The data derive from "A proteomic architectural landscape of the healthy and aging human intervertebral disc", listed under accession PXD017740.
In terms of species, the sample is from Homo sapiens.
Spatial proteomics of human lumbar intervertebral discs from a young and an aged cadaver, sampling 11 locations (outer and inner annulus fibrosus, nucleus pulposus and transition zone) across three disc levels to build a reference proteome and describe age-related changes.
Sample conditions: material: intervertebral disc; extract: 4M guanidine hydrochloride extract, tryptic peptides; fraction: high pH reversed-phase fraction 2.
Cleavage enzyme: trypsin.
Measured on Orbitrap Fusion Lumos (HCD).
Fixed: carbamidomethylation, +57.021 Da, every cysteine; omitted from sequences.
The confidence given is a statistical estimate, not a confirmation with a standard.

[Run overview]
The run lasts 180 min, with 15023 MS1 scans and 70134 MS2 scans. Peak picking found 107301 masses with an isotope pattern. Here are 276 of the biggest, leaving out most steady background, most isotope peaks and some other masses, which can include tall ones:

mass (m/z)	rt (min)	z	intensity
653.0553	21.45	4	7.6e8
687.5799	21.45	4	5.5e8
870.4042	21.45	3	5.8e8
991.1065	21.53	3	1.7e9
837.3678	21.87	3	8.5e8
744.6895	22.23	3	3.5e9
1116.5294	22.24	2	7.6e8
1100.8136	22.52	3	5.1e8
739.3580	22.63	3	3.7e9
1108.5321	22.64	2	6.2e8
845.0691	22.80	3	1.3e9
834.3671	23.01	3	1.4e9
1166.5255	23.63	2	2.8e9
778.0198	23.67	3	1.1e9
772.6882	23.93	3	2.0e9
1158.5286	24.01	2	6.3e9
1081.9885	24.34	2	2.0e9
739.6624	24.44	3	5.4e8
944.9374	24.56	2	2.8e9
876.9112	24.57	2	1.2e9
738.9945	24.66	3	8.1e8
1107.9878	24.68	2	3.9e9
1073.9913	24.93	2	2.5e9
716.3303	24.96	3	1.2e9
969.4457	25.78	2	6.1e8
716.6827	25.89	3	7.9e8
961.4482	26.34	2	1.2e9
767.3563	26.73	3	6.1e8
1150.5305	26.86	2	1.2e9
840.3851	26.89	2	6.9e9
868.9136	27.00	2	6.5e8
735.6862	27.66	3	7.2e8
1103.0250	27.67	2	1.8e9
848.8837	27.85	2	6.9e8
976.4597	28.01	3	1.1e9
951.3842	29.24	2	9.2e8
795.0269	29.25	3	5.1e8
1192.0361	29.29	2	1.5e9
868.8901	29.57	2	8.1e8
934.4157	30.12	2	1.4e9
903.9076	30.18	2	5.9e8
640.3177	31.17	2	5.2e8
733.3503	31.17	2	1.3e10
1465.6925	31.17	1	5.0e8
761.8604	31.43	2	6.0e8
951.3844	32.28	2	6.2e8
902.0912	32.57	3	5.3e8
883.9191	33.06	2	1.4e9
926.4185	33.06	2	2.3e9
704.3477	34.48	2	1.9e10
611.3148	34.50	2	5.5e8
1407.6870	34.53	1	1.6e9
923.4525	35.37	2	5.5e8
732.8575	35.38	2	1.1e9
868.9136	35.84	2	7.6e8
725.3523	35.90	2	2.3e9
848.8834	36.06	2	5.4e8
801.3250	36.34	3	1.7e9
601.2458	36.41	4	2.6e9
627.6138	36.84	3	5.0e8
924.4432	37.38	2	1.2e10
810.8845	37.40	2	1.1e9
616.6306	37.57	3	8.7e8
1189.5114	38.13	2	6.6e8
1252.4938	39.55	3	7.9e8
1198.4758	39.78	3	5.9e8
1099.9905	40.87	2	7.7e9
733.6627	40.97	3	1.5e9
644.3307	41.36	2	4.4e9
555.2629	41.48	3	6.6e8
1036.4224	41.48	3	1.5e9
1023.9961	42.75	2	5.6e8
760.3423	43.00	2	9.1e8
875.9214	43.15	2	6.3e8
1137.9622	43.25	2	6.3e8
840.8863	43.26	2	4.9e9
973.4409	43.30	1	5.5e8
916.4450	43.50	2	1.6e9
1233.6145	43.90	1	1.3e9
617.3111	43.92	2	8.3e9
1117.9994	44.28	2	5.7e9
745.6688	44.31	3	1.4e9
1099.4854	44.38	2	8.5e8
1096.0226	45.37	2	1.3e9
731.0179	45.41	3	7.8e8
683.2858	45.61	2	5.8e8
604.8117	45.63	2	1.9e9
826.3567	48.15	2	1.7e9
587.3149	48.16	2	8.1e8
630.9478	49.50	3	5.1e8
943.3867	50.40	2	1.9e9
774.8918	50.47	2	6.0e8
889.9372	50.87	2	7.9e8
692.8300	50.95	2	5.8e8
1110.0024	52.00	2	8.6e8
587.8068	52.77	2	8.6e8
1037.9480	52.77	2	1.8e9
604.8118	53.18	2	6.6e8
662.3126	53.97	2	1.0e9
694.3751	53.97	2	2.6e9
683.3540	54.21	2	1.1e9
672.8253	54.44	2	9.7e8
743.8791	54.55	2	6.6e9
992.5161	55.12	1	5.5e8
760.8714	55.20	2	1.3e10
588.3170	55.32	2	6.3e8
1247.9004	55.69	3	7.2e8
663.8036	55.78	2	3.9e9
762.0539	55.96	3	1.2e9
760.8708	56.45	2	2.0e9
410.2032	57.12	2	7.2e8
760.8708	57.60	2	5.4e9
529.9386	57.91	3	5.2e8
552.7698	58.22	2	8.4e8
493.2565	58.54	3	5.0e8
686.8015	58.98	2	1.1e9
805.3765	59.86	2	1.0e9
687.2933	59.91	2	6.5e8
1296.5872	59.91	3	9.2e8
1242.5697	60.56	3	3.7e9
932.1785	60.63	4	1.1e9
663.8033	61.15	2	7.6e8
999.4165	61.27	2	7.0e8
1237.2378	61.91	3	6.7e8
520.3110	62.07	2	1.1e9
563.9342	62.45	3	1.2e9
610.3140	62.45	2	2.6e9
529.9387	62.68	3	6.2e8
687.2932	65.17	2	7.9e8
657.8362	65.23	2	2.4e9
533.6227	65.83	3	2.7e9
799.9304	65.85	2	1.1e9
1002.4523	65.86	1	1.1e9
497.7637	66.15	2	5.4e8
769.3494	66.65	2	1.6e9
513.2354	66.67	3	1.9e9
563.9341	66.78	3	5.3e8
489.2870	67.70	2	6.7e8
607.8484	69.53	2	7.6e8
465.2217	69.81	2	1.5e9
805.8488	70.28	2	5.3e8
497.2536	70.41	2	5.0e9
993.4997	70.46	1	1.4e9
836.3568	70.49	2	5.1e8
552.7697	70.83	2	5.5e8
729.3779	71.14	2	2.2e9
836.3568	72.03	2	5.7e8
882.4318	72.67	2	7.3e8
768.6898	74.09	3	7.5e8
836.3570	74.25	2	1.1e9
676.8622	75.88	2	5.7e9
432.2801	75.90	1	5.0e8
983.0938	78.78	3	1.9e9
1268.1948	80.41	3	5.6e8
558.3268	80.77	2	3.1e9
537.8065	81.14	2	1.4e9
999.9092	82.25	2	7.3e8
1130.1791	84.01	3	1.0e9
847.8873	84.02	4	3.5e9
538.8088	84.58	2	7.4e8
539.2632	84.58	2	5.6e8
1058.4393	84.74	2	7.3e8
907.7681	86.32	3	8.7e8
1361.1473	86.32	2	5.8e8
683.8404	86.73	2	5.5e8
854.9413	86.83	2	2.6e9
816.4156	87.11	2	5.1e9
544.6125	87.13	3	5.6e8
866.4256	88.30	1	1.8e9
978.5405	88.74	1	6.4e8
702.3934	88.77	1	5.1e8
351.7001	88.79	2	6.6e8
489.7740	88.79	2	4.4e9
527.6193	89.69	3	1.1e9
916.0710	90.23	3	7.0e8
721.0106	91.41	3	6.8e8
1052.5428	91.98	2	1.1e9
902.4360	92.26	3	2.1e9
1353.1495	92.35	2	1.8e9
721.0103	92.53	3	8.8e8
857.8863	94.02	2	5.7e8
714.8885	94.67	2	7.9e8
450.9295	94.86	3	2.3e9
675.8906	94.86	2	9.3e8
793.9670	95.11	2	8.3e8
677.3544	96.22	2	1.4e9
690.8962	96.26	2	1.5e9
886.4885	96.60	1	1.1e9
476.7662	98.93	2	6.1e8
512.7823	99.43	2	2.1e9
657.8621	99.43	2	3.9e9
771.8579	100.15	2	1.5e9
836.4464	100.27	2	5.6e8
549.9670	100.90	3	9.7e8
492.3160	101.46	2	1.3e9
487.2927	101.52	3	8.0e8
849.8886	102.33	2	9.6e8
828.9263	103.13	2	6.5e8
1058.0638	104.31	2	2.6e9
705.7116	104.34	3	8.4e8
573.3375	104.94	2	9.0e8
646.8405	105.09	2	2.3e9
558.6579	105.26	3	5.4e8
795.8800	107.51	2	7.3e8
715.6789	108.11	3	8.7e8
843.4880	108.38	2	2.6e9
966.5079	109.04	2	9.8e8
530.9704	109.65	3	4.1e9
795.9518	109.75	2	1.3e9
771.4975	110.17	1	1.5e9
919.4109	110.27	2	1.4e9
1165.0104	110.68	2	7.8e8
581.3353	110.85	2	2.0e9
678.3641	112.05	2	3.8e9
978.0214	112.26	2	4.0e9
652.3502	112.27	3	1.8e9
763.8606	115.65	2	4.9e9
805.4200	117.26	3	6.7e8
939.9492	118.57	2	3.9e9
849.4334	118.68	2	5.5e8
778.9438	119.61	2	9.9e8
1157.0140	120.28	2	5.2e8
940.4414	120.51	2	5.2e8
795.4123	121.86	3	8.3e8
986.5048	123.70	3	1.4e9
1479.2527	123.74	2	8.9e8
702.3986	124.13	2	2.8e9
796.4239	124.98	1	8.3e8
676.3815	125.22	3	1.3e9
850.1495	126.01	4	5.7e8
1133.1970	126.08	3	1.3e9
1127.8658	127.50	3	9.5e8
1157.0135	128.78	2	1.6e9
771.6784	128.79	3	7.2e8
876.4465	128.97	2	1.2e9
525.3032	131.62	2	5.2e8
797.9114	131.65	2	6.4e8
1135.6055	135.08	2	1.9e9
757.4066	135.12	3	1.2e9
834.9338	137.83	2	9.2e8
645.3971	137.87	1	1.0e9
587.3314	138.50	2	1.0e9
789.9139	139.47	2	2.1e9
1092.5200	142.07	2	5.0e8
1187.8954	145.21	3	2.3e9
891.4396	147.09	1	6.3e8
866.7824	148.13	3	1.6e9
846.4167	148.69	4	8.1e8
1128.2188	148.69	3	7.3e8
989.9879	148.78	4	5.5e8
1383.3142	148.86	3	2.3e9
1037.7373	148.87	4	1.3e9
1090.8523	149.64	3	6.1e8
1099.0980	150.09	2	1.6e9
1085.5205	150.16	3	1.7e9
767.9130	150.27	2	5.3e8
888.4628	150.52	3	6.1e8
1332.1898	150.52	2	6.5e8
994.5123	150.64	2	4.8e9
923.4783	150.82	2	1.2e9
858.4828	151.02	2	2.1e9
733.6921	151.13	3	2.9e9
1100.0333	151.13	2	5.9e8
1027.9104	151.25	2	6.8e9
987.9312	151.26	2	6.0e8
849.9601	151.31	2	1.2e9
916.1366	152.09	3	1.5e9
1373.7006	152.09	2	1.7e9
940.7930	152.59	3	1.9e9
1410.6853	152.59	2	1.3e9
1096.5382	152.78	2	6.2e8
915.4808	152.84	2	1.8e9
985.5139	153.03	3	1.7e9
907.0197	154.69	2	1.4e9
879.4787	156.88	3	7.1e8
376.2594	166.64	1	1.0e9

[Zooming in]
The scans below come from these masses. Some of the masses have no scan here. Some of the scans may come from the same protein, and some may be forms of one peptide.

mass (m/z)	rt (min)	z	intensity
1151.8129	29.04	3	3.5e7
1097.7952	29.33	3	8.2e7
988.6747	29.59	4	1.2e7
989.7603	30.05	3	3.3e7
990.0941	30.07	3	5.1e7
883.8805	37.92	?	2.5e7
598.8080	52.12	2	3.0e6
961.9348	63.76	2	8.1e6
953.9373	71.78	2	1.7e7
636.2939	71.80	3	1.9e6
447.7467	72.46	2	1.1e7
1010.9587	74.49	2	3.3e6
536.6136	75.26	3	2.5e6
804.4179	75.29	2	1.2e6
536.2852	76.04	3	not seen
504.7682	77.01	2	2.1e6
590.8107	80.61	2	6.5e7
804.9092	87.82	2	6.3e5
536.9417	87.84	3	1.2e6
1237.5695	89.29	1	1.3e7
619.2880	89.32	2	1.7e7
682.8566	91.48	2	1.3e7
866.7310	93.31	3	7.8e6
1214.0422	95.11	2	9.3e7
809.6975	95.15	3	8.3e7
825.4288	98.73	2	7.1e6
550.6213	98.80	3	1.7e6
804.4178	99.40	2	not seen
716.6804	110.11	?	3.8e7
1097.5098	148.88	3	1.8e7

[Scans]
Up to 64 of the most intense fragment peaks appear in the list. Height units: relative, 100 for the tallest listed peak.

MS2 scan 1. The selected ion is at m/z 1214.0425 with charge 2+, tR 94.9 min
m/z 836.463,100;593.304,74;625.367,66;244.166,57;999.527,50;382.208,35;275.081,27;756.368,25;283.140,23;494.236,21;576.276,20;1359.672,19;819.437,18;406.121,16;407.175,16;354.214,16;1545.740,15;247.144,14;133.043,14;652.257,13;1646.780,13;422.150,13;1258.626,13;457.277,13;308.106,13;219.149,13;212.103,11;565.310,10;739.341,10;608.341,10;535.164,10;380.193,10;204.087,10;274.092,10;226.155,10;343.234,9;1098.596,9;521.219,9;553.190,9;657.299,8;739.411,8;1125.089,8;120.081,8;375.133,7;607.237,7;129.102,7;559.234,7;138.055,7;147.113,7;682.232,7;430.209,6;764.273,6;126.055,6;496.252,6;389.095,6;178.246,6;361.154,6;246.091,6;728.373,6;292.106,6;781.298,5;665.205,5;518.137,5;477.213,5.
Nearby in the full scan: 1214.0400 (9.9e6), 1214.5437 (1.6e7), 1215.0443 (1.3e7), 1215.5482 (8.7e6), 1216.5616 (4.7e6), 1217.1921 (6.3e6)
Peptide call: VFCNMETGETCVYPNPANVPK
Posterior probability: 0.99
From: Collagen alpha-1(II) chain (COL2A1, P02458)
Peak assignments:
y1: 147.113
y2: 244.166
y3: 343.234
y4: 457.277
y6: 625.367
y7: 739.411
y8: 836.463
y9: 999.527
y10: 1098.596
y11: 1258.626
y12: 1359.672
y14: 1545.740
y15: 1646.780
b2: 247.144
b3: 407.175
b4: 521.219
b5: 652.257
b6: 781.298
y1-H2O: 129.102
y2-H2O: 226.155
y6-NH3: 608.341
y8-NH3: 819.437
b6-NH3: 764.273
a2: 219.149
int(PN): 212.103
int(NM): 246.091
int(CN): 275.081
int(NPA): 283.140
int(FC): 308.106
int(TCV): 361.154
int(NME): 375.133
int(PNPA): 380.193
int(PANV): 382.208
int(CNM): 406.121
int(FCN): 422.150
int(PNPAN): 494.236
int(CNME): 535.164
int(FCNM): 553.190
int(PNPANV): 593.304
immonium F: 120.081
immonium C(cam): 133.043

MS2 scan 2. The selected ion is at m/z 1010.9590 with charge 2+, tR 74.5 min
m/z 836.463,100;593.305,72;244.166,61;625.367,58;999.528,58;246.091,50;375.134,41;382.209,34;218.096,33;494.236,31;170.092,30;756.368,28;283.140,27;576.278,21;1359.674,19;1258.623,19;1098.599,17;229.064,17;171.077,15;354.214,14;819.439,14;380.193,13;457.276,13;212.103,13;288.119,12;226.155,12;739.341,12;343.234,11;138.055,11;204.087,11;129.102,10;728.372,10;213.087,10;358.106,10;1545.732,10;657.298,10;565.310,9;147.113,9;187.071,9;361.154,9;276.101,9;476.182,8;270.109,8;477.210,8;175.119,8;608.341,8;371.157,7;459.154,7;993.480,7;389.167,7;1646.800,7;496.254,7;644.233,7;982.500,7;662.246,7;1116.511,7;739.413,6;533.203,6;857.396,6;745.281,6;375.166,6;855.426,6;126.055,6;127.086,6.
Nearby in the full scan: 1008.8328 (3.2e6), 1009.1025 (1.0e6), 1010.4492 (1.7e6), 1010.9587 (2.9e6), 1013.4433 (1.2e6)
Against scan 1, the neutral mass is about 406.17 Da lighter. The peaks in common include scan 1's y7, y8, y9, y10, y11, y12, y14 and y15. Shifted by that mass: scan 1's b5 to 246.091 (b2 here), b6 to 375.134 (b3 here).
Peptide call: NMETGETCVYPNPANVPK
Posterior probability: 0.99
From: Collagen alpha-1(II) chain (COL2A1, P02458)
Peak assignments:
y1: 147.113
y2: 244.166
y3: 343.234
y4: 457.276
y6: 625.367
y7: 739.413
y8: 836.463
y9: 999.528
y10: 1098.599
y11: 1258.623
y12: 1359.674
y14: 1545.732
y15: 1646.800
b2: 246.091
b3: 375.134
b4: 476.182
b5: 533.203
b6: 662.246
y1-H2O: 129.102
y2-H2O: 226.155
y6-NH3: 608.341
y8-NH3: 819.439
y9-NH3: 982.500
b2-NH3: 229.064
b3-NH3: 358.106
b4-NH3: 459.154
b6-H2O: 644.233
b7-H2O: 745.281
a2: 218.096
int(GE): 187.071
int(PN): 212.103
int(ETG-H2O): 270.109
int(NPA): 283.140
int(ETG): 288.119
int(TCV): 361.154
int(YPN): 375.166
int(PNPA): 380.193
int(PANV): 382.209
int(TGET): 389.167
int(PNPAN): 494.236
int(PNPANV): 593.305

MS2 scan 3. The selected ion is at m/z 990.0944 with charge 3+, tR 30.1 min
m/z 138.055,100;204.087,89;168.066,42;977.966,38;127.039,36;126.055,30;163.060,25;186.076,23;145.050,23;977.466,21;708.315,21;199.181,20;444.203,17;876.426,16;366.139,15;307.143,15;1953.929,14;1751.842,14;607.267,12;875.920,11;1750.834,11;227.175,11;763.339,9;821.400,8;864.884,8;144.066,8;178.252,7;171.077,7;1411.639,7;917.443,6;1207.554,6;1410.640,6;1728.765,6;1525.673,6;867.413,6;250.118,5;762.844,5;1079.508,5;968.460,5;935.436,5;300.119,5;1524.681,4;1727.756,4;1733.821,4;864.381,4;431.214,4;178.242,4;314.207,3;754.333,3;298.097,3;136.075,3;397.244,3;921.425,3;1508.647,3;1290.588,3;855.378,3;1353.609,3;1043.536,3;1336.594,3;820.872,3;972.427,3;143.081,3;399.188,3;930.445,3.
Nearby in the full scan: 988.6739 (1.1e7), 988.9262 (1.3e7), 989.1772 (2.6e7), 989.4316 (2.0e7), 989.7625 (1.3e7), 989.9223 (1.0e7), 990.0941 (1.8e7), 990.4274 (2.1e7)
Peptide call: LLSTEGSQN[+1216.4229]ITYHCK selected as M+1
Posterior probability: 0.90
From: Collagen alpha-1(II) chain (COL2A1, P02458)
Peak assignments:
y2: 307.143
y3: 444.203
y4: 607.267
y5: 708.315
y6: 821.400
y7: 935.436
y10: 1207.554
y11: 1336.594
y13: 1524.681
y13++: 762.844
b2: 227.175
b3: 314.207
b9: 930.445
b10: 1043.536
y13-NH3++: 754.333
b4-H2O: 397.244
a2: 199.181
HexNAc fragment oxonium: 138.055
HexNAc fragment oxonium: 144.066
HexNAc-2H2O oxonium: 168.066
HexNAc-H2O oxonium: 186.076
HexNAc oxonium: 204.087
HexHexNAc oxonium: 366.139
Y0++: 875.920
Y1++: 977.466
Y0: 1750.834
Y1: 1953.929
int(HC): 298.097
int(LSTE): 431.214
immonium Y: 136.075
y13++ iso1: 763.339
Y0++ iso1: 876.426
Y1++ iso1: 977.966
y13 iso1: 1525.673
Y0 iso1: 1751.842

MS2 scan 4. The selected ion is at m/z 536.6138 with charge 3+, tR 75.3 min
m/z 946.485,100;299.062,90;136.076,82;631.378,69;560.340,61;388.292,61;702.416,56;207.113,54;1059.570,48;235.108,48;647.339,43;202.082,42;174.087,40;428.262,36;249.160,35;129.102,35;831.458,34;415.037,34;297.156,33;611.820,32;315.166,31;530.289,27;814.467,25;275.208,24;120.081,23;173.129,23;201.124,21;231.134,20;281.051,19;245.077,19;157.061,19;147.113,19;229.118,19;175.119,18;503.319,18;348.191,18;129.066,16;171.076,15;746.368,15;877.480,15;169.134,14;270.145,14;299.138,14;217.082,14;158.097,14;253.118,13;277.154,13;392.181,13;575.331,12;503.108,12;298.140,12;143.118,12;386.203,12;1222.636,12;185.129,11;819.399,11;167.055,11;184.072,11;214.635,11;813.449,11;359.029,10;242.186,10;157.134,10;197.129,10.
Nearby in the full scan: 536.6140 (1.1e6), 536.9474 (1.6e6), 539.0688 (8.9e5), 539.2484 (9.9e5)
Peptide call: NSIAYLDEAAGN[+0.9840]LKK
Posterior probability: 0.99
From: Collagen alpha-1(II) chain (COL2A1, P02458)
Peak assignments:
y1: 147.113
y2: 275.208
y3: 388.292
y4: 503.319
y5: 560.340
y6: 631.378
y7: 702.416
y8: 831.458
y9: 946.485
y10: 1059.570
y10++: 530.289
y11: 1222.636
y11++: 611.820
y12++: 647.339
b2: 202.082
b3: 315.166
b4: 386.203
y1-H2O: 129.102
y8-H2O: 813.449
b2-H2O: 184.072
b3-H2O: 297.156
b3-NH3: 298.140
a2: 174.087
int(AG): 129.066
int(IA-CO): 157.134
int(SI-CO): 173.129
int(IA): 185.129
int(SI): 201.124
int(AY-CO): 207.113
int(DE-CO): 217.082
int(LD): 229.118
int(AY): 235.108
int(LK): 242.186
int(DE): 245.077
int(YL-CO): 249.160
int(YL): 277.154
int(IAY): 348.191
int(YLD): 392.181
immonium Y: 136.076

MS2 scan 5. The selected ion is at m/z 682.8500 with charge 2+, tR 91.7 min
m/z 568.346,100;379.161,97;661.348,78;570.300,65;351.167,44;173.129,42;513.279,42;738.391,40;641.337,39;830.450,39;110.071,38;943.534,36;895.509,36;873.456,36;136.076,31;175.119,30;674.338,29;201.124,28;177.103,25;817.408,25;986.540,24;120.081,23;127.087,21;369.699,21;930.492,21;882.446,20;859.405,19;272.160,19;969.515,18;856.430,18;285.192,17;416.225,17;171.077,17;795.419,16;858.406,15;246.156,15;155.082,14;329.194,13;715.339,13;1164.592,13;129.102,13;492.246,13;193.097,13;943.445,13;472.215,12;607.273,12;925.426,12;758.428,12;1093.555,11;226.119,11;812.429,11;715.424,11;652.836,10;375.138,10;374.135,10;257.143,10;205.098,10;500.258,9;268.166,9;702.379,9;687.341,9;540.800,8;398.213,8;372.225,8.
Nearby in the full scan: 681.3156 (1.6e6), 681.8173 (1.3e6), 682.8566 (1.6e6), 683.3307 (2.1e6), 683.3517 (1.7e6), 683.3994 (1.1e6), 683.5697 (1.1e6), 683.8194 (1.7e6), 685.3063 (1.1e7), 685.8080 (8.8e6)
Peptide call: SIAYLDEAAGNLK
Posterior probability: 0.65
From: Collagen alpha-1(II) chain (COL2A1, P02458), if the peptide is right
Peak assignments:
y7: 702.379
y8: 817.408
y9: 930.492
y10: 1093.555
y11: 1164.592
b2: 201.124
b3: 272.160
y1-H2O: 129.102
a2: 173.129
parent-NH3++: 674.338
immonium Y: 136.076

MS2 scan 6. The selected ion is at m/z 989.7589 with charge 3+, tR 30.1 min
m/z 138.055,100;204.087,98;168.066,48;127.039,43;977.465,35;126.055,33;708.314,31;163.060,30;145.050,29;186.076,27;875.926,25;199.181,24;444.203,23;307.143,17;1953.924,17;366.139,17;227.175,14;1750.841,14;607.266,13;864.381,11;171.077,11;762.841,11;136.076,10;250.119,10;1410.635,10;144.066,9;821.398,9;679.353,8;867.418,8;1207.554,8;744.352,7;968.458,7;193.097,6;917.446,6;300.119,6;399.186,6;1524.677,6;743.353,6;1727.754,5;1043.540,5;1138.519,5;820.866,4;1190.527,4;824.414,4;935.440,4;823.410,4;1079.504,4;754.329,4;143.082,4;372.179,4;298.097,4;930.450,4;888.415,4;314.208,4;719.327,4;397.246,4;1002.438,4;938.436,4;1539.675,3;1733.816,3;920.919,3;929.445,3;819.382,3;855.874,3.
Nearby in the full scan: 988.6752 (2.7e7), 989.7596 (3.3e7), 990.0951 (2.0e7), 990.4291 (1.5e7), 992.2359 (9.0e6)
Peptide call: LLSTEGSQN[+1216.4229]ITYHCK
Posterior probability: 0.90
From: Collagen alpha-1(II) chain (COL2A1, P02458)
Peak assignments:
y2: 307.143
y3: 444.203
y4: 607.266
y5: 708.314
y6: 821.398
y7: 935.440
y10: 1207.554
y12++: 719.327
y13: 1524.677
y13++: 762.841
y14++: 819.382
b2: 227.175
b3: 314.208
b9: 930.450
b10: 1043.540
y10-NH3: 1190.527
y13-NH3++: 754.329
b4-H2O: 397.246
a2: 199.181
HexNAc fragment oxonium: 138.055
HexNAc fragment oxonium: 144.066
HexNAc-2H2O oxonium: 168.066
HexNAc-H2O oxonium: 186.076
HexNAc oxonium: 204.087
HexHexNAc oxonium: 366.139
Y0++: 875.926
Y1++: 977.465
Y0: 1750.841
Y1: 1953.924
int(HC): 298.097
immonium Y: 136.076

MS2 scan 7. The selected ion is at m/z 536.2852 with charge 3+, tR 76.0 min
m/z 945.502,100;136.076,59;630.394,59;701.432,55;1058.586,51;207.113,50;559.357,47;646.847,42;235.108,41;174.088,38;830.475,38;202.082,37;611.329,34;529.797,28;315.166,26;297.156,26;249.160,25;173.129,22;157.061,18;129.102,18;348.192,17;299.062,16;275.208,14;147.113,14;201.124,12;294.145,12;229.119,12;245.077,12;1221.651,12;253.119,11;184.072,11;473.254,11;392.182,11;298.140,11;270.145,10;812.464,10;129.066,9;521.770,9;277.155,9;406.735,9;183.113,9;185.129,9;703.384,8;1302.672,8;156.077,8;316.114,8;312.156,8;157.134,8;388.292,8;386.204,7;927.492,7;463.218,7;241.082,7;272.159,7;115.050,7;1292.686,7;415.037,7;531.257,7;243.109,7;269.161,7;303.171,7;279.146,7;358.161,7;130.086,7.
Against scan 4, this peptide measures about 0.99 Da lighter. The peaks in common include that scan's b2, b3, b4, y1, y2 and y3. Moved by the same mass: scan 4's y5 to 559.357, y6 to 630.394, y7 to 701.432, y8 to 830.475, y9 to 945.502.
Peptide call: NSIAYLDEAAGNLKK
Posterior probability: 0.99
From: Collagen alpha-1(II) chain (COL2A1, P02458)
Peak assignments:
y1: 147.113
y2: 275.208
y3: 388.292
y5: 559.357
y6: 630.394
y7: 701.432
y8: 830.475
y9: 945.502
y9++: 473.254
y10: 1058.586
y10++: 529.797
y11: 1221.651
y11++: 611.329
y12: 1292.686
y12++: 646.847
y13++: 703.384
b2: 202.082
b3: 315.166
b4: 386.204
y1-H2O: 129.102
y1-NH3: 130.086
y8-H2O: 812.464
y8-H2O++: 406.735
y9-H2O: 927.492
b2-H2O: 184.072
b3-H2O: 297.156
b3-NH3: 298.140
b5-H2O: 531.257
a2: 174.088
int(AG): 129.066
int(IA-CO): 157.134
int(SI-CO): 173.129
int(SI-H2O): 183.113
int(IA): 185.129
int(SI): 201.124
int(AY-CO): 207.113
int(LD): 229.119
int(AY): 235.108
int(AGN): 243.109
int(DE): 245.077
int(YL-CO): 249.160
int(SIA): 272.159
int(YL): 277.155
int(DEA): 316.114
int(IAY): 348.192
int(LDE): 358.161
int(YLD): 392.182
int(AYLD): 463.218
immonium Y: 136.076

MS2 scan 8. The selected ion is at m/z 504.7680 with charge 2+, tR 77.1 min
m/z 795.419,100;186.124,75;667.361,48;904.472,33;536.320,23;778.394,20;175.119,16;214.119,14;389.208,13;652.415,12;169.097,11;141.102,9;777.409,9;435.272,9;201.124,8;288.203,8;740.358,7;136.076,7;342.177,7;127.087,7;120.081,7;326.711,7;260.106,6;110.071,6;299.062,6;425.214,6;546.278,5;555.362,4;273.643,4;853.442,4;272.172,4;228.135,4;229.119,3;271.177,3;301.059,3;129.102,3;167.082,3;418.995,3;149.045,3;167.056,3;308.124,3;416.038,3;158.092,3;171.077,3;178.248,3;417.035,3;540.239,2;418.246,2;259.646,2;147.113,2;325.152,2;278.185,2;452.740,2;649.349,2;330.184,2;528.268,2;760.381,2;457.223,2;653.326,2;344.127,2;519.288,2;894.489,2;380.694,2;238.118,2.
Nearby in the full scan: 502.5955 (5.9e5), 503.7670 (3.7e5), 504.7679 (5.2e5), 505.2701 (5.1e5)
Peptide call: NVQMTFLR
Posterior probability: 0.99
From: Collagen alpha-1(II) chain (COL2A1, P02458)
Peak assignments:
y1: 175.119
y2: 288.203
y3: 435.272
y4: 536.320
y5: 667.361
y6: 795.419
y7: 894.489
b2: 214.119
b3: 342.177
y1-NH3: 158.092
y2-NH3: 271.177
y3-NH3: 418.246
y4-NH3: 519.288
y5-H2O: 649.349
y6-H2O: 777.409
y6-NH3: 778.394
y6-H2O++: 389.208
b3-NH3: 325.152
a2: 186.124
int(VQ): 228.135
int(QM): 260.106
immonium F: 120.081

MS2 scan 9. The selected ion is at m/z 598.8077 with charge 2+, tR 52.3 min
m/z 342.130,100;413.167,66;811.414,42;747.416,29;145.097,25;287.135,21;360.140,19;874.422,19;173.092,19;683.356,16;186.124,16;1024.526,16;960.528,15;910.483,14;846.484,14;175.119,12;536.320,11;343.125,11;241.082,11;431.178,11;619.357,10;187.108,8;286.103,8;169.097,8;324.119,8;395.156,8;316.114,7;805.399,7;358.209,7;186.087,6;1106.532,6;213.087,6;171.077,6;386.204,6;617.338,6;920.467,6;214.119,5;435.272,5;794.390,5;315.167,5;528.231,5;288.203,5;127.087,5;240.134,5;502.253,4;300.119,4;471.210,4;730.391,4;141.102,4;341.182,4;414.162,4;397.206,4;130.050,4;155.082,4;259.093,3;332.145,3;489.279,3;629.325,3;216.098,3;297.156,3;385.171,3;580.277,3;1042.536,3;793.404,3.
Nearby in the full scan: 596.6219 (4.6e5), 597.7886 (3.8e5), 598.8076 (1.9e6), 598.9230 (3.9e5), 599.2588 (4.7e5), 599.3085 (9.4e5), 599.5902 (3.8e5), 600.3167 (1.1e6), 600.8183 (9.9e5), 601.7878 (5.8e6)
Relative to scan 8, this peptide measures about 188.08 Da heavier. The peaks in common include that scan's y1, y2, y3 and y4.
Peptide call: TANVQM[+15.9949]TFLR
Posterior probability: 0.99
From: Collagen alpha-1(II) chain (COL2A1, P02458)
Peak assignments:
y1: 175.119
y2: 288.203
y3: 435.272
y4: 536.320
y5: 683.356
y6: 811.414
y7: 910.483
y8: 1024.526
b2: 173.092
b3: 287.135
b4: 386.204
y5-CH4SO: 619.357
y6-CH4SO: 747.416
y6-H2O: 793.404
y6-NH3: 794.390
y6-H2O++: 397.206
y7-CH4SO: 846.484
y8-CH4SO: 960.528
b2-H2O: 155.082
a2: 145.097
a4: 358.209

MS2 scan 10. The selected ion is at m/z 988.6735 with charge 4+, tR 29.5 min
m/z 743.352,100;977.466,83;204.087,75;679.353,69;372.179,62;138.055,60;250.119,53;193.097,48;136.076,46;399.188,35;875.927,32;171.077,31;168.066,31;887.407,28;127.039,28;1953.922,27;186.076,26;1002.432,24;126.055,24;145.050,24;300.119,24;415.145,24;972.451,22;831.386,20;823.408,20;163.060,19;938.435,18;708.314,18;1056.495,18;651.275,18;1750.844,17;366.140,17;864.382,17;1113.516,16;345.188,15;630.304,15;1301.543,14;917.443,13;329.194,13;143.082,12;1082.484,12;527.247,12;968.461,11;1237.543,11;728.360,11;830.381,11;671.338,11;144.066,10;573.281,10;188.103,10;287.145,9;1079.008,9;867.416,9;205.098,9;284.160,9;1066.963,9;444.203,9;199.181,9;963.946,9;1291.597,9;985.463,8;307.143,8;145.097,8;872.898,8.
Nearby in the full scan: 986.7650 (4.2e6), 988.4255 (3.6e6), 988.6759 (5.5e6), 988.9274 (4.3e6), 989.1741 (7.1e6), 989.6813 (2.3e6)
Peptide call: LLSTEGSQNITYHCK carrying about 2200 Da of N-glycan of unsettled composition, taking the precursor as the M+1 isotope peak
Posterior probability: 0.90
From: Collagen alpha-1(II) chain (COL2A1, P02458)
Peak assignments:
y2: 307.143
y3: 444.203
y5: 708.314
y7-H2O: 917.443
a2: 199.181
HexNAc fragment oxonium: 138.055
HexNAc fragment oxonium: 144.066
HexNAc-2H2O oxonium: 168.066
HexNAc-H2O oxonium: 186.076
HexNAc oxonium: 204.087
HexHexNAc oxonium: 366.140
Y0++: 875.927
Y1++: 977.466
Y2++: 1079.008
Y0: 1750.844
Y1: 1953.922
immonium Y: 136.076

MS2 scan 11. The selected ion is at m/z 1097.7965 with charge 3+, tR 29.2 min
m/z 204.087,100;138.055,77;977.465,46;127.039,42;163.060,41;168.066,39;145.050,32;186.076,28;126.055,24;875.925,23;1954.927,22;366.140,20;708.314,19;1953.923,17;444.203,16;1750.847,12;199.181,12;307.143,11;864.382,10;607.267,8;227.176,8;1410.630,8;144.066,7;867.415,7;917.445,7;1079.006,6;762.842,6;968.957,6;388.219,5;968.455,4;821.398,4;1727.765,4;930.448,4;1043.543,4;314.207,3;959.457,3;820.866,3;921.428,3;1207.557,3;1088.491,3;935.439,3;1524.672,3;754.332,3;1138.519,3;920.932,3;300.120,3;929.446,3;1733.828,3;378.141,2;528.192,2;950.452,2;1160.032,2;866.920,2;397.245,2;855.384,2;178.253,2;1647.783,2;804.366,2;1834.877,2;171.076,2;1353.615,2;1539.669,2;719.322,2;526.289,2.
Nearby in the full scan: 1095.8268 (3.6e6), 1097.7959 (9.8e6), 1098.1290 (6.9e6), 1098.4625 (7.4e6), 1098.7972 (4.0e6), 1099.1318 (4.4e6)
Peptide call: LLSTEGSQN[+1540.5285]ITYHCK
Posterior probability: 0.90
From: Collagen alpha-1(II) chain (COL2A1, P02458)
Peak assignments:
y2: 307.143
y3: 444.203
y4: 607.267
y5: 708.314
y6: 821.398
y7: 935.439
y10: 1207.557
y12++: 719.322
y13: 1524.672
y13++: 762.842
b2: 227.176
b3: 314.207
b9: 930.448
b10: 1043.543
y6-NH3: 804.366
y13-NH3++: 754.332
b4-H2O: 397.245
b5-H2O: 526.289
a2: 199.181
HexNAc fragment oxonium: 138.055
HexNAc fragment oxonium: 144.066
HexNAc-2H2O oxonium: 168.066
HexNAc-H2O oxonium: 186.076
HexNAc oxonium: 204.087
HexHexNAc oxonium: 366.140
Hex2HexNAc oxonium: 528.192
Y0++: 875.925
Y1++: 977.465
Y2++: 1079.006
Y3++: 1160.032
Y0: 1750.847
Y1: 1953.923
Y1 iso1: 1954.927

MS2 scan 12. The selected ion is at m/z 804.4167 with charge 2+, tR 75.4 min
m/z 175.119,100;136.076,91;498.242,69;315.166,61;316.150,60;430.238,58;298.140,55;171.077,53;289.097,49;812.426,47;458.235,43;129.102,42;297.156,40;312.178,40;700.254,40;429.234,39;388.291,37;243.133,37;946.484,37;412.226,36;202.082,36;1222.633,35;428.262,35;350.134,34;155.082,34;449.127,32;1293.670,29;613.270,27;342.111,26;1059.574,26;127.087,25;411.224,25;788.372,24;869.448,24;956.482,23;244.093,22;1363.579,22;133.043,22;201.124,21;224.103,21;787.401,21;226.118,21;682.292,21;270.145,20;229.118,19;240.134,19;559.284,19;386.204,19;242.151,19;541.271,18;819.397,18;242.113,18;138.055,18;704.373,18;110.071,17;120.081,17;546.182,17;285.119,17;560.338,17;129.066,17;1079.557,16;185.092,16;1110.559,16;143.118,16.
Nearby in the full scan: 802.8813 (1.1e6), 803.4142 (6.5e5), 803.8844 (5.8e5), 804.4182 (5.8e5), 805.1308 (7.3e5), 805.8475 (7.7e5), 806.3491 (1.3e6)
The same neutral mass as scan 4, at another charge and at about the same time. Shared peaks include scan 4's b2, b3, b4, y3, y5, y9, y10 and y11.
Peptide call: NSIAYLDEAAGN[+0.9840]LKK
Posterior probability: 0.95
From: Collagen alpha-1(II) chain (COL2A1, P02458)
Peak assignments:
y3: 388.291
y5: 560.338
y9: 946.484
y10: 1059.574
y11: 1222.633
y12: 1293.670
b2: 202.082
b3: 315.166
b4: 386.204
y1-H2O: 129.102
b3-H2O: 297.156
b3-NH3: 298.140
int(AGN[+0.9840]): 244.093
immonium Y: 136.076

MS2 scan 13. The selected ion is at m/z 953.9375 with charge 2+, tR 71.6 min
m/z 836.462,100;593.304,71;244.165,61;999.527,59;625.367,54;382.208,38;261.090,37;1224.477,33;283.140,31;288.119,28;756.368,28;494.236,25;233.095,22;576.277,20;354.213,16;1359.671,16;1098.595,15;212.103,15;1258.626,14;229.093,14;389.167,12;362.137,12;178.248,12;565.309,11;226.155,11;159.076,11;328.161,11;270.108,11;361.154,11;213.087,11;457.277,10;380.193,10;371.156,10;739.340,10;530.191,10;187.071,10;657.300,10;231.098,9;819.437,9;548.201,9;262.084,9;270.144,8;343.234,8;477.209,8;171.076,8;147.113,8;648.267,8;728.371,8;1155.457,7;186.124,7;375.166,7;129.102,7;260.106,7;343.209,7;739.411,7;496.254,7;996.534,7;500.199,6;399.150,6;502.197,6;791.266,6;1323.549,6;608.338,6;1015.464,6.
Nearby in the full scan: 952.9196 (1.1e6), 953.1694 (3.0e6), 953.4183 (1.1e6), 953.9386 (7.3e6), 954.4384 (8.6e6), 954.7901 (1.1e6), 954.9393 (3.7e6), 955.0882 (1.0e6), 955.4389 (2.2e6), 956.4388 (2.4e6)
Against scan 2, the neutral mass is about 114.04 Da lighter. Recurring here: that scan's y4, y6, y7, y8, y9, y10, y11 and y12. Shifted by that mass: that scan's b3 to 261.090 (b2 here), b4 to 362.137 (b3 here), b6 to 548.201 (b5 here).
Peptide call: METGETCVYPNPANVPK
Posterior probability: 0.99
From: Collagen alpha-1(II) chain (COL2A1, P02458)
Peak assignments:
y1: 147.113
y2: 244.165
y3: 343.234
y4: 457.277
y6: 625.367
y7: 739.411
y8: 836.462
y9: 999.527
y10: 1098.595
y11: 1258.626
y12: 1359.671
b2: 261.090
b3: 362.137
b5: 548.201
y1-H2O: 129.102
y2-H2O: 226.155
y6-NH3: 608.338
y8-NH3: 819.437
b5-H2O: 530.191
b7-H2O: 791.266
a2: 233.095
int(TG): 159.076
int(GE): 187.071
int(PN): 212.103
int(ET-H2O): 213.087
int(ET): 231.098
int(CV): 260.106
int(TC): 262.084
int(ETG-H2O): 270.108
int(NPA): 283.140
int(ETG): 288.119
int(TCV): 361.154
int(YPN): 375.166
int(PNPA): 380.193
int(PANV): 382.208
int(TGET): 389.167
int(PNPAN): 494.236
int(PNPANV): 593.304

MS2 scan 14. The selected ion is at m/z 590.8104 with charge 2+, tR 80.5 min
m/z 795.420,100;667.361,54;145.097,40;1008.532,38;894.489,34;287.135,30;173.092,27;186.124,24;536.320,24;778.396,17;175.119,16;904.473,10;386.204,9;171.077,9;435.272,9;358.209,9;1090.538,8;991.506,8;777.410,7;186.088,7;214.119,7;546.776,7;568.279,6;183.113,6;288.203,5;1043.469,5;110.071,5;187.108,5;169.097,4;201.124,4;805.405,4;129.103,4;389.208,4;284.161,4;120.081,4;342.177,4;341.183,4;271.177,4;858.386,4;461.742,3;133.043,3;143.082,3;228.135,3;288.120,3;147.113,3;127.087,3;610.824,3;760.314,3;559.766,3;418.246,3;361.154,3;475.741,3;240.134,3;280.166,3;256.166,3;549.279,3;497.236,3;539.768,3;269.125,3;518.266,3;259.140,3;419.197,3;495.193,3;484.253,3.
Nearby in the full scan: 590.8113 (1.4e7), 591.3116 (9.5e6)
Against scan 9, the neutral mass is about 15.99 Da lighter. Recurring here: scan 9's b2, b3, b4, y1, y2, y3 and y4. Moved by the same mass: scan 9's y5 to 667.361, y6 to 795.420, y7 to 894.489, y8 to 1008.532.
Peptide call: TANVQMTFLR
Posterior probability: 0.99
From: Collagen alpha-1(II) chain (COL2A1, P02458)
Peak assignments:
y1: 175.119
y2: 288.203
y3: 435.272
y4: 536.320
y5: 667.361
y6: 795.420
y7: 894.489
y8: 1008.532
b2: 173.092
b3: 287.135
b4: 386.204
y2-NH3: 271.177
y3-NH3: 418.246
y6-H2O: 777.410
y6-NH3: 778.396
y6-H2O++: 389.208
y8-NH3: 991.506
b3-H2O: 269.125
b5-NH3: 497.236
a2: 145.097
a3: 259.140
a4: 358.209
int(AN): 186.088
int(NV-CO): 186.124
int(NV): 214.119
int(VQ): 228.135
int(NVQ): 342.177
int(QMT): 361.154
immonium F: 120.081

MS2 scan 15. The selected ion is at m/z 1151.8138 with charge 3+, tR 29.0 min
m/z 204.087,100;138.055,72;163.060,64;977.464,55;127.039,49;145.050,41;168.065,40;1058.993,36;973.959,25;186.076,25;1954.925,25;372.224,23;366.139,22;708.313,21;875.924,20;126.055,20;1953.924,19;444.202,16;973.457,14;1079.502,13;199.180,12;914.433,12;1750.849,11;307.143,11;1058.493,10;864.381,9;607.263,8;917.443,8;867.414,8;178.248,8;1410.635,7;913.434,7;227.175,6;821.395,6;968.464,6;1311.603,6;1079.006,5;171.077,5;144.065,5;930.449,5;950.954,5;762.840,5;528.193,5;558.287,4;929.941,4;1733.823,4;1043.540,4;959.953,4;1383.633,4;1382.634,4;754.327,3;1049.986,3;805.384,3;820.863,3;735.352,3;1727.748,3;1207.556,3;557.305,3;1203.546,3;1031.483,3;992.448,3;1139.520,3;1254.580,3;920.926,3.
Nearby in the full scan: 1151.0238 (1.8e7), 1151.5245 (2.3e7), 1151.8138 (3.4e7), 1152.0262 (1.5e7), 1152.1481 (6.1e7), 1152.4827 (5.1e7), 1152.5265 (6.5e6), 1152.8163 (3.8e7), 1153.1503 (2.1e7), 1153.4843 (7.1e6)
Peptide call: LLSTEGSQNITYHCK, glycosylated (about 1703 Da of glycan, composition uncertain)
Posterior probability: 0.90
From: Collagen alpha-1(II) chain (COL2A1, P02458)
Peak assignments:
y2: 307.143
y3: 444.202
y4: 607.263
y5: 708.313
y6: 821.395
y10: 1207.556
y13++: 762.840
b2: 227.175
b9: 930.449
b10: 1043.540
y13-NH3++: 754.327
b9-NH3: 913.434
a2: 199.180
HexNAc fragment oxonium: 138.055
HexNAc fragment oxonium: 144.065
HexNAc-2H2O oxonium: 168.065
HexNAc-H2O oxonium: 186.076
HexNAc oxonium: 204.087
HexHexNAc oxonium: 366.139
Hex2HexNAc oxonium: 528.193
Y0++: 875.924
Y1++: 977.464
Y2++: 1079.006
Y0: 1750.849
Y1: 1953.924
Y2++ iso1: 1079.502
Y1 iso1: 1954.925

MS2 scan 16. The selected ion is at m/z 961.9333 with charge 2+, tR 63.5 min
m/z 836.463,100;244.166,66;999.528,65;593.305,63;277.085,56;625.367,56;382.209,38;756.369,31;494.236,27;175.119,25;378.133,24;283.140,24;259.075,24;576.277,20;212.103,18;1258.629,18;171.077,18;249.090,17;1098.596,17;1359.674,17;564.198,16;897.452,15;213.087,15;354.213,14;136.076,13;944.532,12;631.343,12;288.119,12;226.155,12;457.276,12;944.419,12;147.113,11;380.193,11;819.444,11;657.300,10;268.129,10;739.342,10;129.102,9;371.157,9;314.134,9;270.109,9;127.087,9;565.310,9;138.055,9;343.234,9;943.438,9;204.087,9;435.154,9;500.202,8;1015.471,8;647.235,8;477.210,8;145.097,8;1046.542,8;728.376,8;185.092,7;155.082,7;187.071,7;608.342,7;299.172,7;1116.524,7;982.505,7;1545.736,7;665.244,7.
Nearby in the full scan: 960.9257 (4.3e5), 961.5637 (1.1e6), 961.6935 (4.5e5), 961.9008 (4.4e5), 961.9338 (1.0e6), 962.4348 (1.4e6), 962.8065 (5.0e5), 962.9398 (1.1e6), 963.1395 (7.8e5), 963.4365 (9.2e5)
Compared with scan 13, this peptide measures about 15.99 Da heavier. The peaks in common include scan 13's y3, y4, y6, y8, y9, y10, y11 and y12. Shifted by that mass: that scan's b2 to 277.085, b3 to 378.133, b5 to 564.198.
Peptide call: M[+15.9949]ETGETCVYPNPANVPK
Posterior probability: 0.99
From: Collagen alpha-1(II) chain (COL2A1, P02458)
Peak assignments:
y1: 147.113
y2: 244.166
y3: 343.234
y4: 457.276
y6: 625.367
y8: 836.463
y9: 999.528
y10: 1098.596
y11: 1258.629
y12: 1359.674
y14: 1545.736
b2: 277.085
b3: 378.133
b4: 435.154
b5: 564.198
b6: 665.244
y1-H2O: 129.102
y2-H2O: 226.155
y6-NH3: 608.342
y8-NH3: 819.444
y9-NH3: 982.505
b2-CH4SO: 213.087
b2-H2O: 259.075
b3-CH4SO: 314.134
b4-CH4SO: 371.157
b5-CH4SO: 500.202
b6-H2O: 647.235
a2: 249.090
int(GE): 187.071
int(PN): 212.103
int(ETG-H2O): 270.109
int(NPA): 283.140
int(ETG): 288.119
int(PNPA): 380.193
int(PANV): 382.209
int(PNPAN): 494.236
int(PNPANV): 593.305
immonium Y: 136.076

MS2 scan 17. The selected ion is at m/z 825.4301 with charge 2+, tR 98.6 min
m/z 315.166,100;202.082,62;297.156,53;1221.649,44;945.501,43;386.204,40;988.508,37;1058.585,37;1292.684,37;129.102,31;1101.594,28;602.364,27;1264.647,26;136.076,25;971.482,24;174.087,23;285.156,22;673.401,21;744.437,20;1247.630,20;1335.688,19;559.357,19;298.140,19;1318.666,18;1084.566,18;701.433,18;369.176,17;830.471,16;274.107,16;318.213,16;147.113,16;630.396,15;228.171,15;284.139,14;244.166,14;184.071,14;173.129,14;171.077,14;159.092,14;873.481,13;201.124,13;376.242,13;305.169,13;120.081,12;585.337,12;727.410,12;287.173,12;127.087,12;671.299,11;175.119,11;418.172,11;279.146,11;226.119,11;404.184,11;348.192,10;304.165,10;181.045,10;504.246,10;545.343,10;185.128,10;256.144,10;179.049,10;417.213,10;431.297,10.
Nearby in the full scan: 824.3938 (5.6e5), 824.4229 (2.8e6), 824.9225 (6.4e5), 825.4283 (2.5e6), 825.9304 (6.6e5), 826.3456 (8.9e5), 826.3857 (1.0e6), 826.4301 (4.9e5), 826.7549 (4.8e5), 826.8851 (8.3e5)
Compared with scan 7, this peptide measures about 43.01 Da heavier. The peaks in common include that scan's b2, b3, b4 and y1. Moved by the same mass: that scan's y2 to 318.213, y3 to 431.297, y5 to 602.364, y6 to 673.401, y7 to 744.437.
Peptide call: NSIAYLDEAAGNLK[+43.0058]K
Posterior probability: 0.90
From: Collagen alpha-1(II) chain (COL2A1, P02458)
Peak assignments:
y1: 147.113
y2: 318.213
y3: 431.297
y4: 545.343
y5: 602.364
y6: 673.401
y7: 744.437
y8: 873.481
y9: 988.508
y10: 1101.594
y11: 1264.647
y12: 1335.688
b2: 202.082
b3: 315.166
b4: 386.204
y1-H2O: 129.102
y5-NH3: 585.337
y7-NH3: 727.410
y9-NH3: 971.482
y10-NH3: 1084.566
y11-NH3: 1247.630
y12-NH3: 1318.666
b2-H2O: 184.071
b3-H2O: 297.156
b3-NH3: 298.140
b4-NH3: 369.176
a2: 174.087
a3: 287.173
int(SI-CO): 173.129
int(IA): 185.128
int(SI): 201.124
int(GNL): 285.156
int(IAY): 348.192
immonium Y: 136.076

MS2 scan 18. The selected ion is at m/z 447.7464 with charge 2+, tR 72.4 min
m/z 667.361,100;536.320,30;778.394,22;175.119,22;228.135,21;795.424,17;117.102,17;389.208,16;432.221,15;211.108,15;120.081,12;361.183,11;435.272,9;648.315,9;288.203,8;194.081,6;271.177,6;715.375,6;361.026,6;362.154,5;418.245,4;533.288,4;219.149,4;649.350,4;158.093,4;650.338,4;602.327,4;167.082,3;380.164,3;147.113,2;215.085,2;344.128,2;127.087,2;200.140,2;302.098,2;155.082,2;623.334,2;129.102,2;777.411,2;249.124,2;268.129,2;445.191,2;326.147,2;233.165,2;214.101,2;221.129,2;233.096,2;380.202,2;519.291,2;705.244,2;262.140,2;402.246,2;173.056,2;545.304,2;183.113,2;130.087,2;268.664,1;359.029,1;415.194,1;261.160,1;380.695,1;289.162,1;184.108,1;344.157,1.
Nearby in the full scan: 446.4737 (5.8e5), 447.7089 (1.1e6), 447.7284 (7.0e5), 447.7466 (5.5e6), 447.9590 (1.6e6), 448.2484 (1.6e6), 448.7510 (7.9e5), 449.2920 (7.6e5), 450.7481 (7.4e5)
Against scan 8, the neutral mass is about 114.04 Da lighter. Shared peaks include scan 8's y1, y2, y3, y4, y5 and y6. Shifted by that mass: that scan's b3 to 228.135 (b2 here).
Peptide call: VQMTFLR
Posterior probability: 0.99
From: Collagen alpha-1(II) chain (COL2A1, P02458) (or a close relative)
Peak assignments:
y1: 175.119
y2: 288.203
y3: 435.272
y4: 536.320
y4++: 268.664
y5: 667.361
y6: 795.424
b2: 228.135
y1-NH3: 158.093
y2-NH3: 271.177
y3-NH3: 418.245
y4-NH3: 519.291
y5-H2O: 649.350
y5-NH3: 650.338
y6-H2O: 777.411
y6-NH3: 778.394
y6-H2O++: 389.208
b2-NH3: 211.108
a2: 200.140
int(MT-H2O): 215.085
int(TF-CO): 221.129
int(MT): 233.096
int(FL-CO): 233.165
int(TF): 249.124
int(FL): 261.160
int(MTF-H2O): 362.154
int(MTF): 380.164
immonium F: 120.081

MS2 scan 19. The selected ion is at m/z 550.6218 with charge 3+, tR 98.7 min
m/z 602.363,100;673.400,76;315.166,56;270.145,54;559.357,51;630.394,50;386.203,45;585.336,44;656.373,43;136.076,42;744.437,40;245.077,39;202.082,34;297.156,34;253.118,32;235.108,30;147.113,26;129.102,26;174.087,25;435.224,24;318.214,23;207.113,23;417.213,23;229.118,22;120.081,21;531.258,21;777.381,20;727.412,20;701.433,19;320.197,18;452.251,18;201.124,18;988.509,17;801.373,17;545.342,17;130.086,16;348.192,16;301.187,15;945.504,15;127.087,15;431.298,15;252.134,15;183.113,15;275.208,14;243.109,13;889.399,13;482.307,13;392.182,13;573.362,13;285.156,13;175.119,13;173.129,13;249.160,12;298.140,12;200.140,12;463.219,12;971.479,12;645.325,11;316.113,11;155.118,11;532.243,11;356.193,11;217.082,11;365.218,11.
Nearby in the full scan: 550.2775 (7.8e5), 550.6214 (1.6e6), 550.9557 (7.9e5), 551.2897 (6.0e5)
The same neutral mass as scan 17, at another charge and at about the same time. The peaks in common include that scan's y1, y2, y3, y4, y5, y6, y7 and y9.
Peptide call: NSIAYLDEAAGNLK[+43.0058]K
Posterior probability: 0.90
From: Collagen alpha-1(II) chain (COL2A1, P02458)
Peak assignments:
y1: 147.113
y2: 318.214
y3: 431.298
y4: 545.342
y5: 602.363
y6: 673.400
y7: 744.437
y9: 988.509
b2: 202.082
b3: 315.166
b4: 386.203
b7: 777.381
y1-H2O: 129.102
y1-NH3: 130.086
y2-NH3: 301.187
y5-NH3: 585.336
y6-NH3: 656.373
y7-NH3: 727.412
y9-NH3: 971.479
b3-H2O: 297.156
b3-NH3: 298.140
b5-H2O: 531.258
b5-NH3: 532.243
b6-NH3: 645.325
b8-NH3: 889.399
a2: 174.087
int(SI-CO): 173.129
int(SI-H2O): 183.113
int(SI): 201.124
int(AY-CO): 207.113
int(DE-CO): 217.082
int(LD): 229.118
int(AY): 235.108
int(AGN): 243.109
int(DE): 245.077
int(GNL): 285.156
int(DEA): 316.113
int(IAY): 348.192
int(AGNL): 356.193
int(YLD): 392.182
int(SIAY): 435.224
int(AYLD): 463.219
immonium Y: 136.076

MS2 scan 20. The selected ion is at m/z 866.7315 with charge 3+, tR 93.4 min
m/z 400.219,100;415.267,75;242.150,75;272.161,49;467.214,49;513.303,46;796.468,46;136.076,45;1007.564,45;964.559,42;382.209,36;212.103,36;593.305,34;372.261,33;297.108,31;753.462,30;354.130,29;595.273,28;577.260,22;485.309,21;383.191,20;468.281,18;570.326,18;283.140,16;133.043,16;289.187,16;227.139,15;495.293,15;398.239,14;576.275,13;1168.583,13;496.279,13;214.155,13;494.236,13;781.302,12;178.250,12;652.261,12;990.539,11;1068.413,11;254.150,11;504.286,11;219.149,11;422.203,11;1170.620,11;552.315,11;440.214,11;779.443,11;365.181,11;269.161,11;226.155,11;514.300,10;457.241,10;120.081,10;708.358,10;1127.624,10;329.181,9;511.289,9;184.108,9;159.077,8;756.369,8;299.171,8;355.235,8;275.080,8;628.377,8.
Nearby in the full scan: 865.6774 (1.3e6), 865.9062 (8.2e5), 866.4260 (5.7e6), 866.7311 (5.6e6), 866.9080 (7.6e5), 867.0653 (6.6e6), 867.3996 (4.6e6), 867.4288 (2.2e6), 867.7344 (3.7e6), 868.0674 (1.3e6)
Peptide call: VFCNMETGETCVYPNPANVPK[+43.0058]K
Posterior probability: 0.35
From: Collagen alpha-1(II) chain (COL2A1, P02458), if the peptide is right
Peak assignments:
y3: 415.267
y5: 628.377
y7: 796.468
y9: 1007.564
y9++: 504.286
y10: 1170.620
b5: 652.261
b6: 781.302
b9: 1068.413
y3-NH3: 398.239
y7-NH3: 779.443
y9-NH3: 990.539
a2: 219.149
int(NPA): 283.140
int(PANV): 382.209
int(PNPAN): 494.236
int(PNPANV): 593.305
immonium F: 120.081
immonium C(cam): 133.043
immonium Y: 136.076

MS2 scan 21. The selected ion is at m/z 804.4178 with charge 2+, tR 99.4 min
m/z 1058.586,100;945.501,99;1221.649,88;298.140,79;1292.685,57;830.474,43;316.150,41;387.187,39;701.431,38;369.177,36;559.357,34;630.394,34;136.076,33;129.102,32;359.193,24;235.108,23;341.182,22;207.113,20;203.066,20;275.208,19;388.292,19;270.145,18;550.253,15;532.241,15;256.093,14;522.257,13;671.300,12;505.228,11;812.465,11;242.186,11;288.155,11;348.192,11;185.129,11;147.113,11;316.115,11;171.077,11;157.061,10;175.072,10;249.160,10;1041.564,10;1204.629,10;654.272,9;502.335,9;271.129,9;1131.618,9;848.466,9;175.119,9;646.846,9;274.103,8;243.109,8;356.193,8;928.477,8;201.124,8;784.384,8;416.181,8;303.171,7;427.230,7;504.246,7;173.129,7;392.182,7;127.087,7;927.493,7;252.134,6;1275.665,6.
The same neutral mass as scan 4, in a different charge state, but 24 min later. A modification may sit on another residue here, which would move the fragments between the two sites. The peaks in common include that scan's y1, y2 and y3.
Peptide call: N[+0.9840]SIAYLDEAAGNLKK
Posterior probability: 0.99
From: Collagen alpha-1(II) chain (COL2A1, P02458)
Peak assignments:
y1: 147.113
y2: 275.208
y3: 388.292
y4: 502.335
y5: 559.357
y6: 630.394
y7: 701.431
y8: 830.474
y9: 945.501
y10: 1058.586
y11: 1221.649
y12: 1292.685
y12++: 646.846
b2: 203.066
b3: 316.150
b4: 387.187
b5: 550.253
y1-H2O: 129.102
y8-H2O: 812.465
y9-H2O: 927.493
y9-NH3: 928.477
y10-NH3: 1041.564
y11-NH3: 1204.629
y12-NH3: 1275.665
b3-H2O: 298.140
b4-H2O: 369.177
b5-H2O: 532.241
a2: 175.072
a3: 288.155
a4: 359.193
a5: 522.257
int(SI-CO): 173.129
int(IA): 185.129
int(SI): 201.124
int(AY-CO): 207.113
int(AY): 235.108
int(LK): 242.186
int(AGN): 243.109
int(DEA): 316.115
int(IAY): 348.192
int(AGNL): 356.193
int(YLD): 392.182
immonium Y: 136.076

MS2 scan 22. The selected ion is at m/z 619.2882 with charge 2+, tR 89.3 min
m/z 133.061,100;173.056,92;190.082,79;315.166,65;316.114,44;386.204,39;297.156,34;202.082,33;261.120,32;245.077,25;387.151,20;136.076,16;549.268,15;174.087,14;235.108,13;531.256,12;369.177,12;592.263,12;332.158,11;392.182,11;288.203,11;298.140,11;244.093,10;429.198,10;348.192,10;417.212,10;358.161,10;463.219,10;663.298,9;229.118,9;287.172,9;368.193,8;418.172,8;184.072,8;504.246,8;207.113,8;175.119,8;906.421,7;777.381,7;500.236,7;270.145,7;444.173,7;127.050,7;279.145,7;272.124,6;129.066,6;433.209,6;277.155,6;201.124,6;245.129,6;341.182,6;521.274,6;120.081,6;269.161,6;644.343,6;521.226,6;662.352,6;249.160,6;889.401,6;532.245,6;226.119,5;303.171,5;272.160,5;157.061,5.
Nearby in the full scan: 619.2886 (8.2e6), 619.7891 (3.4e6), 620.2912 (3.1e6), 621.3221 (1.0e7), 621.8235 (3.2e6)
Compared with scan 7, the neutral mass is about 369.27 Da lighter. The peaks in common include scan 7's b2, b3 and b4. Moved by the same mass: scan 7's y5 to 190.082 (y2 here), y6 to 261.120 (y3 here), y7 to 332.158 (y4 here).
Peptide call: NSIAYLDEAAGN
Posterior probability: 0.99
From: Collagen alpha-1(II) chain (COL2A1, P02458)
Peak assignments:
y1: 133.061
y2: 190.082
y3: 261.120
y4: 332.158
b2: 202.082
b3: 315.166
b4: 386.204
b5: 549.268
b6: 662.352
b7: 777.381
b8: 906.421
y2-NH3: 173.056
y3-NH3: 244.093
y5-NH3: 444.173
b2-H2O: 184.072
b3-H2O: 297.156
b3-NH3: 298.140
b4-H2O: 368.193
b4-NH3: 369.177
b5-H2O: 531.256
b5-NH3: 532.245
b6-H2O: 644.343
b8-NH3: 889.401
a2: 174.087
a3: 287.172
a5: 521.274
int(AG): 129.066
int(SI): 201.124
int(AY-CO): 207.113
int(LD): 229.118
int(AY): 235.108
int(DE): 245.077
int(YL-CO): 249.160
int(EAA): 272.124
int(SIA): 272.160
int(YL): 277.155
int(DEA): 316.114
int(IAY): 348.192
int(LDE): 358.161
int(DEAA): 387.151
int(YLD): 392.182
int(LDEA): 429.198
int(AYLD): 463.219
int(YLDE): 521.226
immonium Y: 136.076

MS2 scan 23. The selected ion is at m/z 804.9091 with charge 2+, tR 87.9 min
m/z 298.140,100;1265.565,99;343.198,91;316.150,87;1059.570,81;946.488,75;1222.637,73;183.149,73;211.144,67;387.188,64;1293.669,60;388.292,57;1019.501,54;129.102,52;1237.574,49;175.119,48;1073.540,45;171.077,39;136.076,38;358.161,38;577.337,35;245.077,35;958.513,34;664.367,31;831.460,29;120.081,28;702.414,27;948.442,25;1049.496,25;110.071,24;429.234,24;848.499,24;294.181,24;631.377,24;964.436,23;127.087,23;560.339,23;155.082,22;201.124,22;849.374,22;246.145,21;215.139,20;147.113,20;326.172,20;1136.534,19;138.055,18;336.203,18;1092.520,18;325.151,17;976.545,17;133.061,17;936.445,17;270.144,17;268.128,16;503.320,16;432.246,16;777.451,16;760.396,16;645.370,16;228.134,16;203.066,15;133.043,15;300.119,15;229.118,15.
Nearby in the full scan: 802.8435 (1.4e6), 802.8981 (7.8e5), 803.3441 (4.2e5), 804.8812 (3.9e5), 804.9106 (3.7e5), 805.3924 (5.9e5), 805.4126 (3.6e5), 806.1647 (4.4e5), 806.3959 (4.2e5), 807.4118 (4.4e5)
Against scan 21, the neutral mass is about 0.98 Da heavier. Shared peaks include scan 21's b2, b3, b4, y1 and y3. Shifted by that mass: scan 21's y4 to 503.320, y5 to 560.339, y6 to 631.377, y7 to 702.414, y8 to 831.460.
Peptide call: N[+0.9840]SIAYLDEAAGN[+0.9840]LKK
Posterior probability: 0.95
From: Collagen alpha-1(II) chain (COL2A1, P02458)
Peak assignments:
y1: 147.113
y3: 388.292
y4: 503.320
y5: 560.339
y6: 631.377
y7: 702.414
y8: 831.460
y9: 946.488
y10: 1059.570
y11: 1222.637
y12: 1293.669
b2: 203.066
b3: 316.150
b4: 387.188
y1-H2O: 129.102
y7-NH3++: 343.198
b3-H2O: 298.140
int(SI): 201.124
int(LD): 229.118
int(DE): 245.077
int(LDE): 358.161
immonium Y: 136.076

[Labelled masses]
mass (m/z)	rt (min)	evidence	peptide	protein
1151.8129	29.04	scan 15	LLSTEGSQNITYHCK plus an N-glycan near 1703 Da; its composition is open	COL2A1
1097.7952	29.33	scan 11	LLSTEGSQN[+1540.5285]ITYHCK	COL2A1
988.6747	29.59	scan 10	LLSTEGSQNITYHCK, glycosylated (about 2200 Da of glycan, composition uncertain), taking the precursor as the M+1 isotope peak	COL2A1
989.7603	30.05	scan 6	LLSTEGSQN[+1216.4229]ITYHCK	COL2A1
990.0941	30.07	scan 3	LLSTEGSQN[+1216.4229]ITYHCK selected as M+1	COL2A1
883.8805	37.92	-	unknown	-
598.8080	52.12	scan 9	TANVQM[+15.9949]TFLR	COL2A1
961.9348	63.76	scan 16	M[+15.9949]ETGETCVYPNPANVPK	COL2A1
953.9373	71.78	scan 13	METGETCVYPNPANVPK	COL2A1
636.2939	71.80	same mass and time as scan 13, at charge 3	METGETCVYPNPANVPK	COL2A1
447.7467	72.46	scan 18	VQMTFLR	COL2A1 (or a close relative)
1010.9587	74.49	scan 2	NMETGETCVYPNPANVPK	COL2A1
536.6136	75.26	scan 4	NSIAYLDEAAGN[+0.9840]LKK	COL2A1
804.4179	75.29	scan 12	NSIAYLDEAAGN[+0.9840]LKK	COL2A1
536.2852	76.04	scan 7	NSIAYLDEAAGNLKK	COL2A1
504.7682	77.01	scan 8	NVQMTFLR	COL2A1
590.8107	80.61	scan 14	TANVQMTFLR	COL2A1
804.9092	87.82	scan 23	N[+0.9840]SIAYLDEAAGN[+0.9840]LKK	COL2A1
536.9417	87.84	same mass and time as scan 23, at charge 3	N[+0.9840]SIAYLDEAAGN[+0.9840]LKK	COL2A1
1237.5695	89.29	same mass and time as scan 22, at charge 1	NSIAYLDEAAGN	COL2A1
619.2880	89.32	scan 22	NSIAYLDEAAGN	COL2A1
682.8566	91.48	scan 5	SIAYLDEAAGNLK (uncertain)	COL2A1, if the peptide is right
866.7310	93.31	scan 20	VFCNMETGETCVYPNPANVPK[+43.0058]K (only a guess)	COL2A1, if the peptide is right
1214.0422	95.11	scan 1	VFCNMETGETCVYPNPANVPK	COL2A1
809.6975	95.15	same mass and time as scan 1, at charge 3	VFCNMETGETCVYPNPANVPK	COL2A1
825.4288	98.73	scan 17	NSIAYLDEAAGNLK[+43.0058]K	COL2A1
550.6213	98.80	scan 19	NSIAYLDEAAGNLK[+43.0058]K	COL2A1
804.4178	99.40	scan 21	N[+0.9840]SIAYLDEAAGNLKK	COL2A1
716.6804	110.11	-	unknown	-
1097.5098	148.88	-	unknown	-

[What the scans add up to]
- Scans 1, 2, 3, 4, 6, 7, 8, 9, 10, 11, 12, 13, 14, 15, 16, 17, 18, 19, 21, 22 and 23: 9 peptides of Collagen alpha-1(II) chain (COL2A1, P02458). These scans cover residues 1313-1333 and 1370-1409 of its 1487 residues. 1 of the peptides could also come from a close relative. Scans 5 and 20 may belong here too.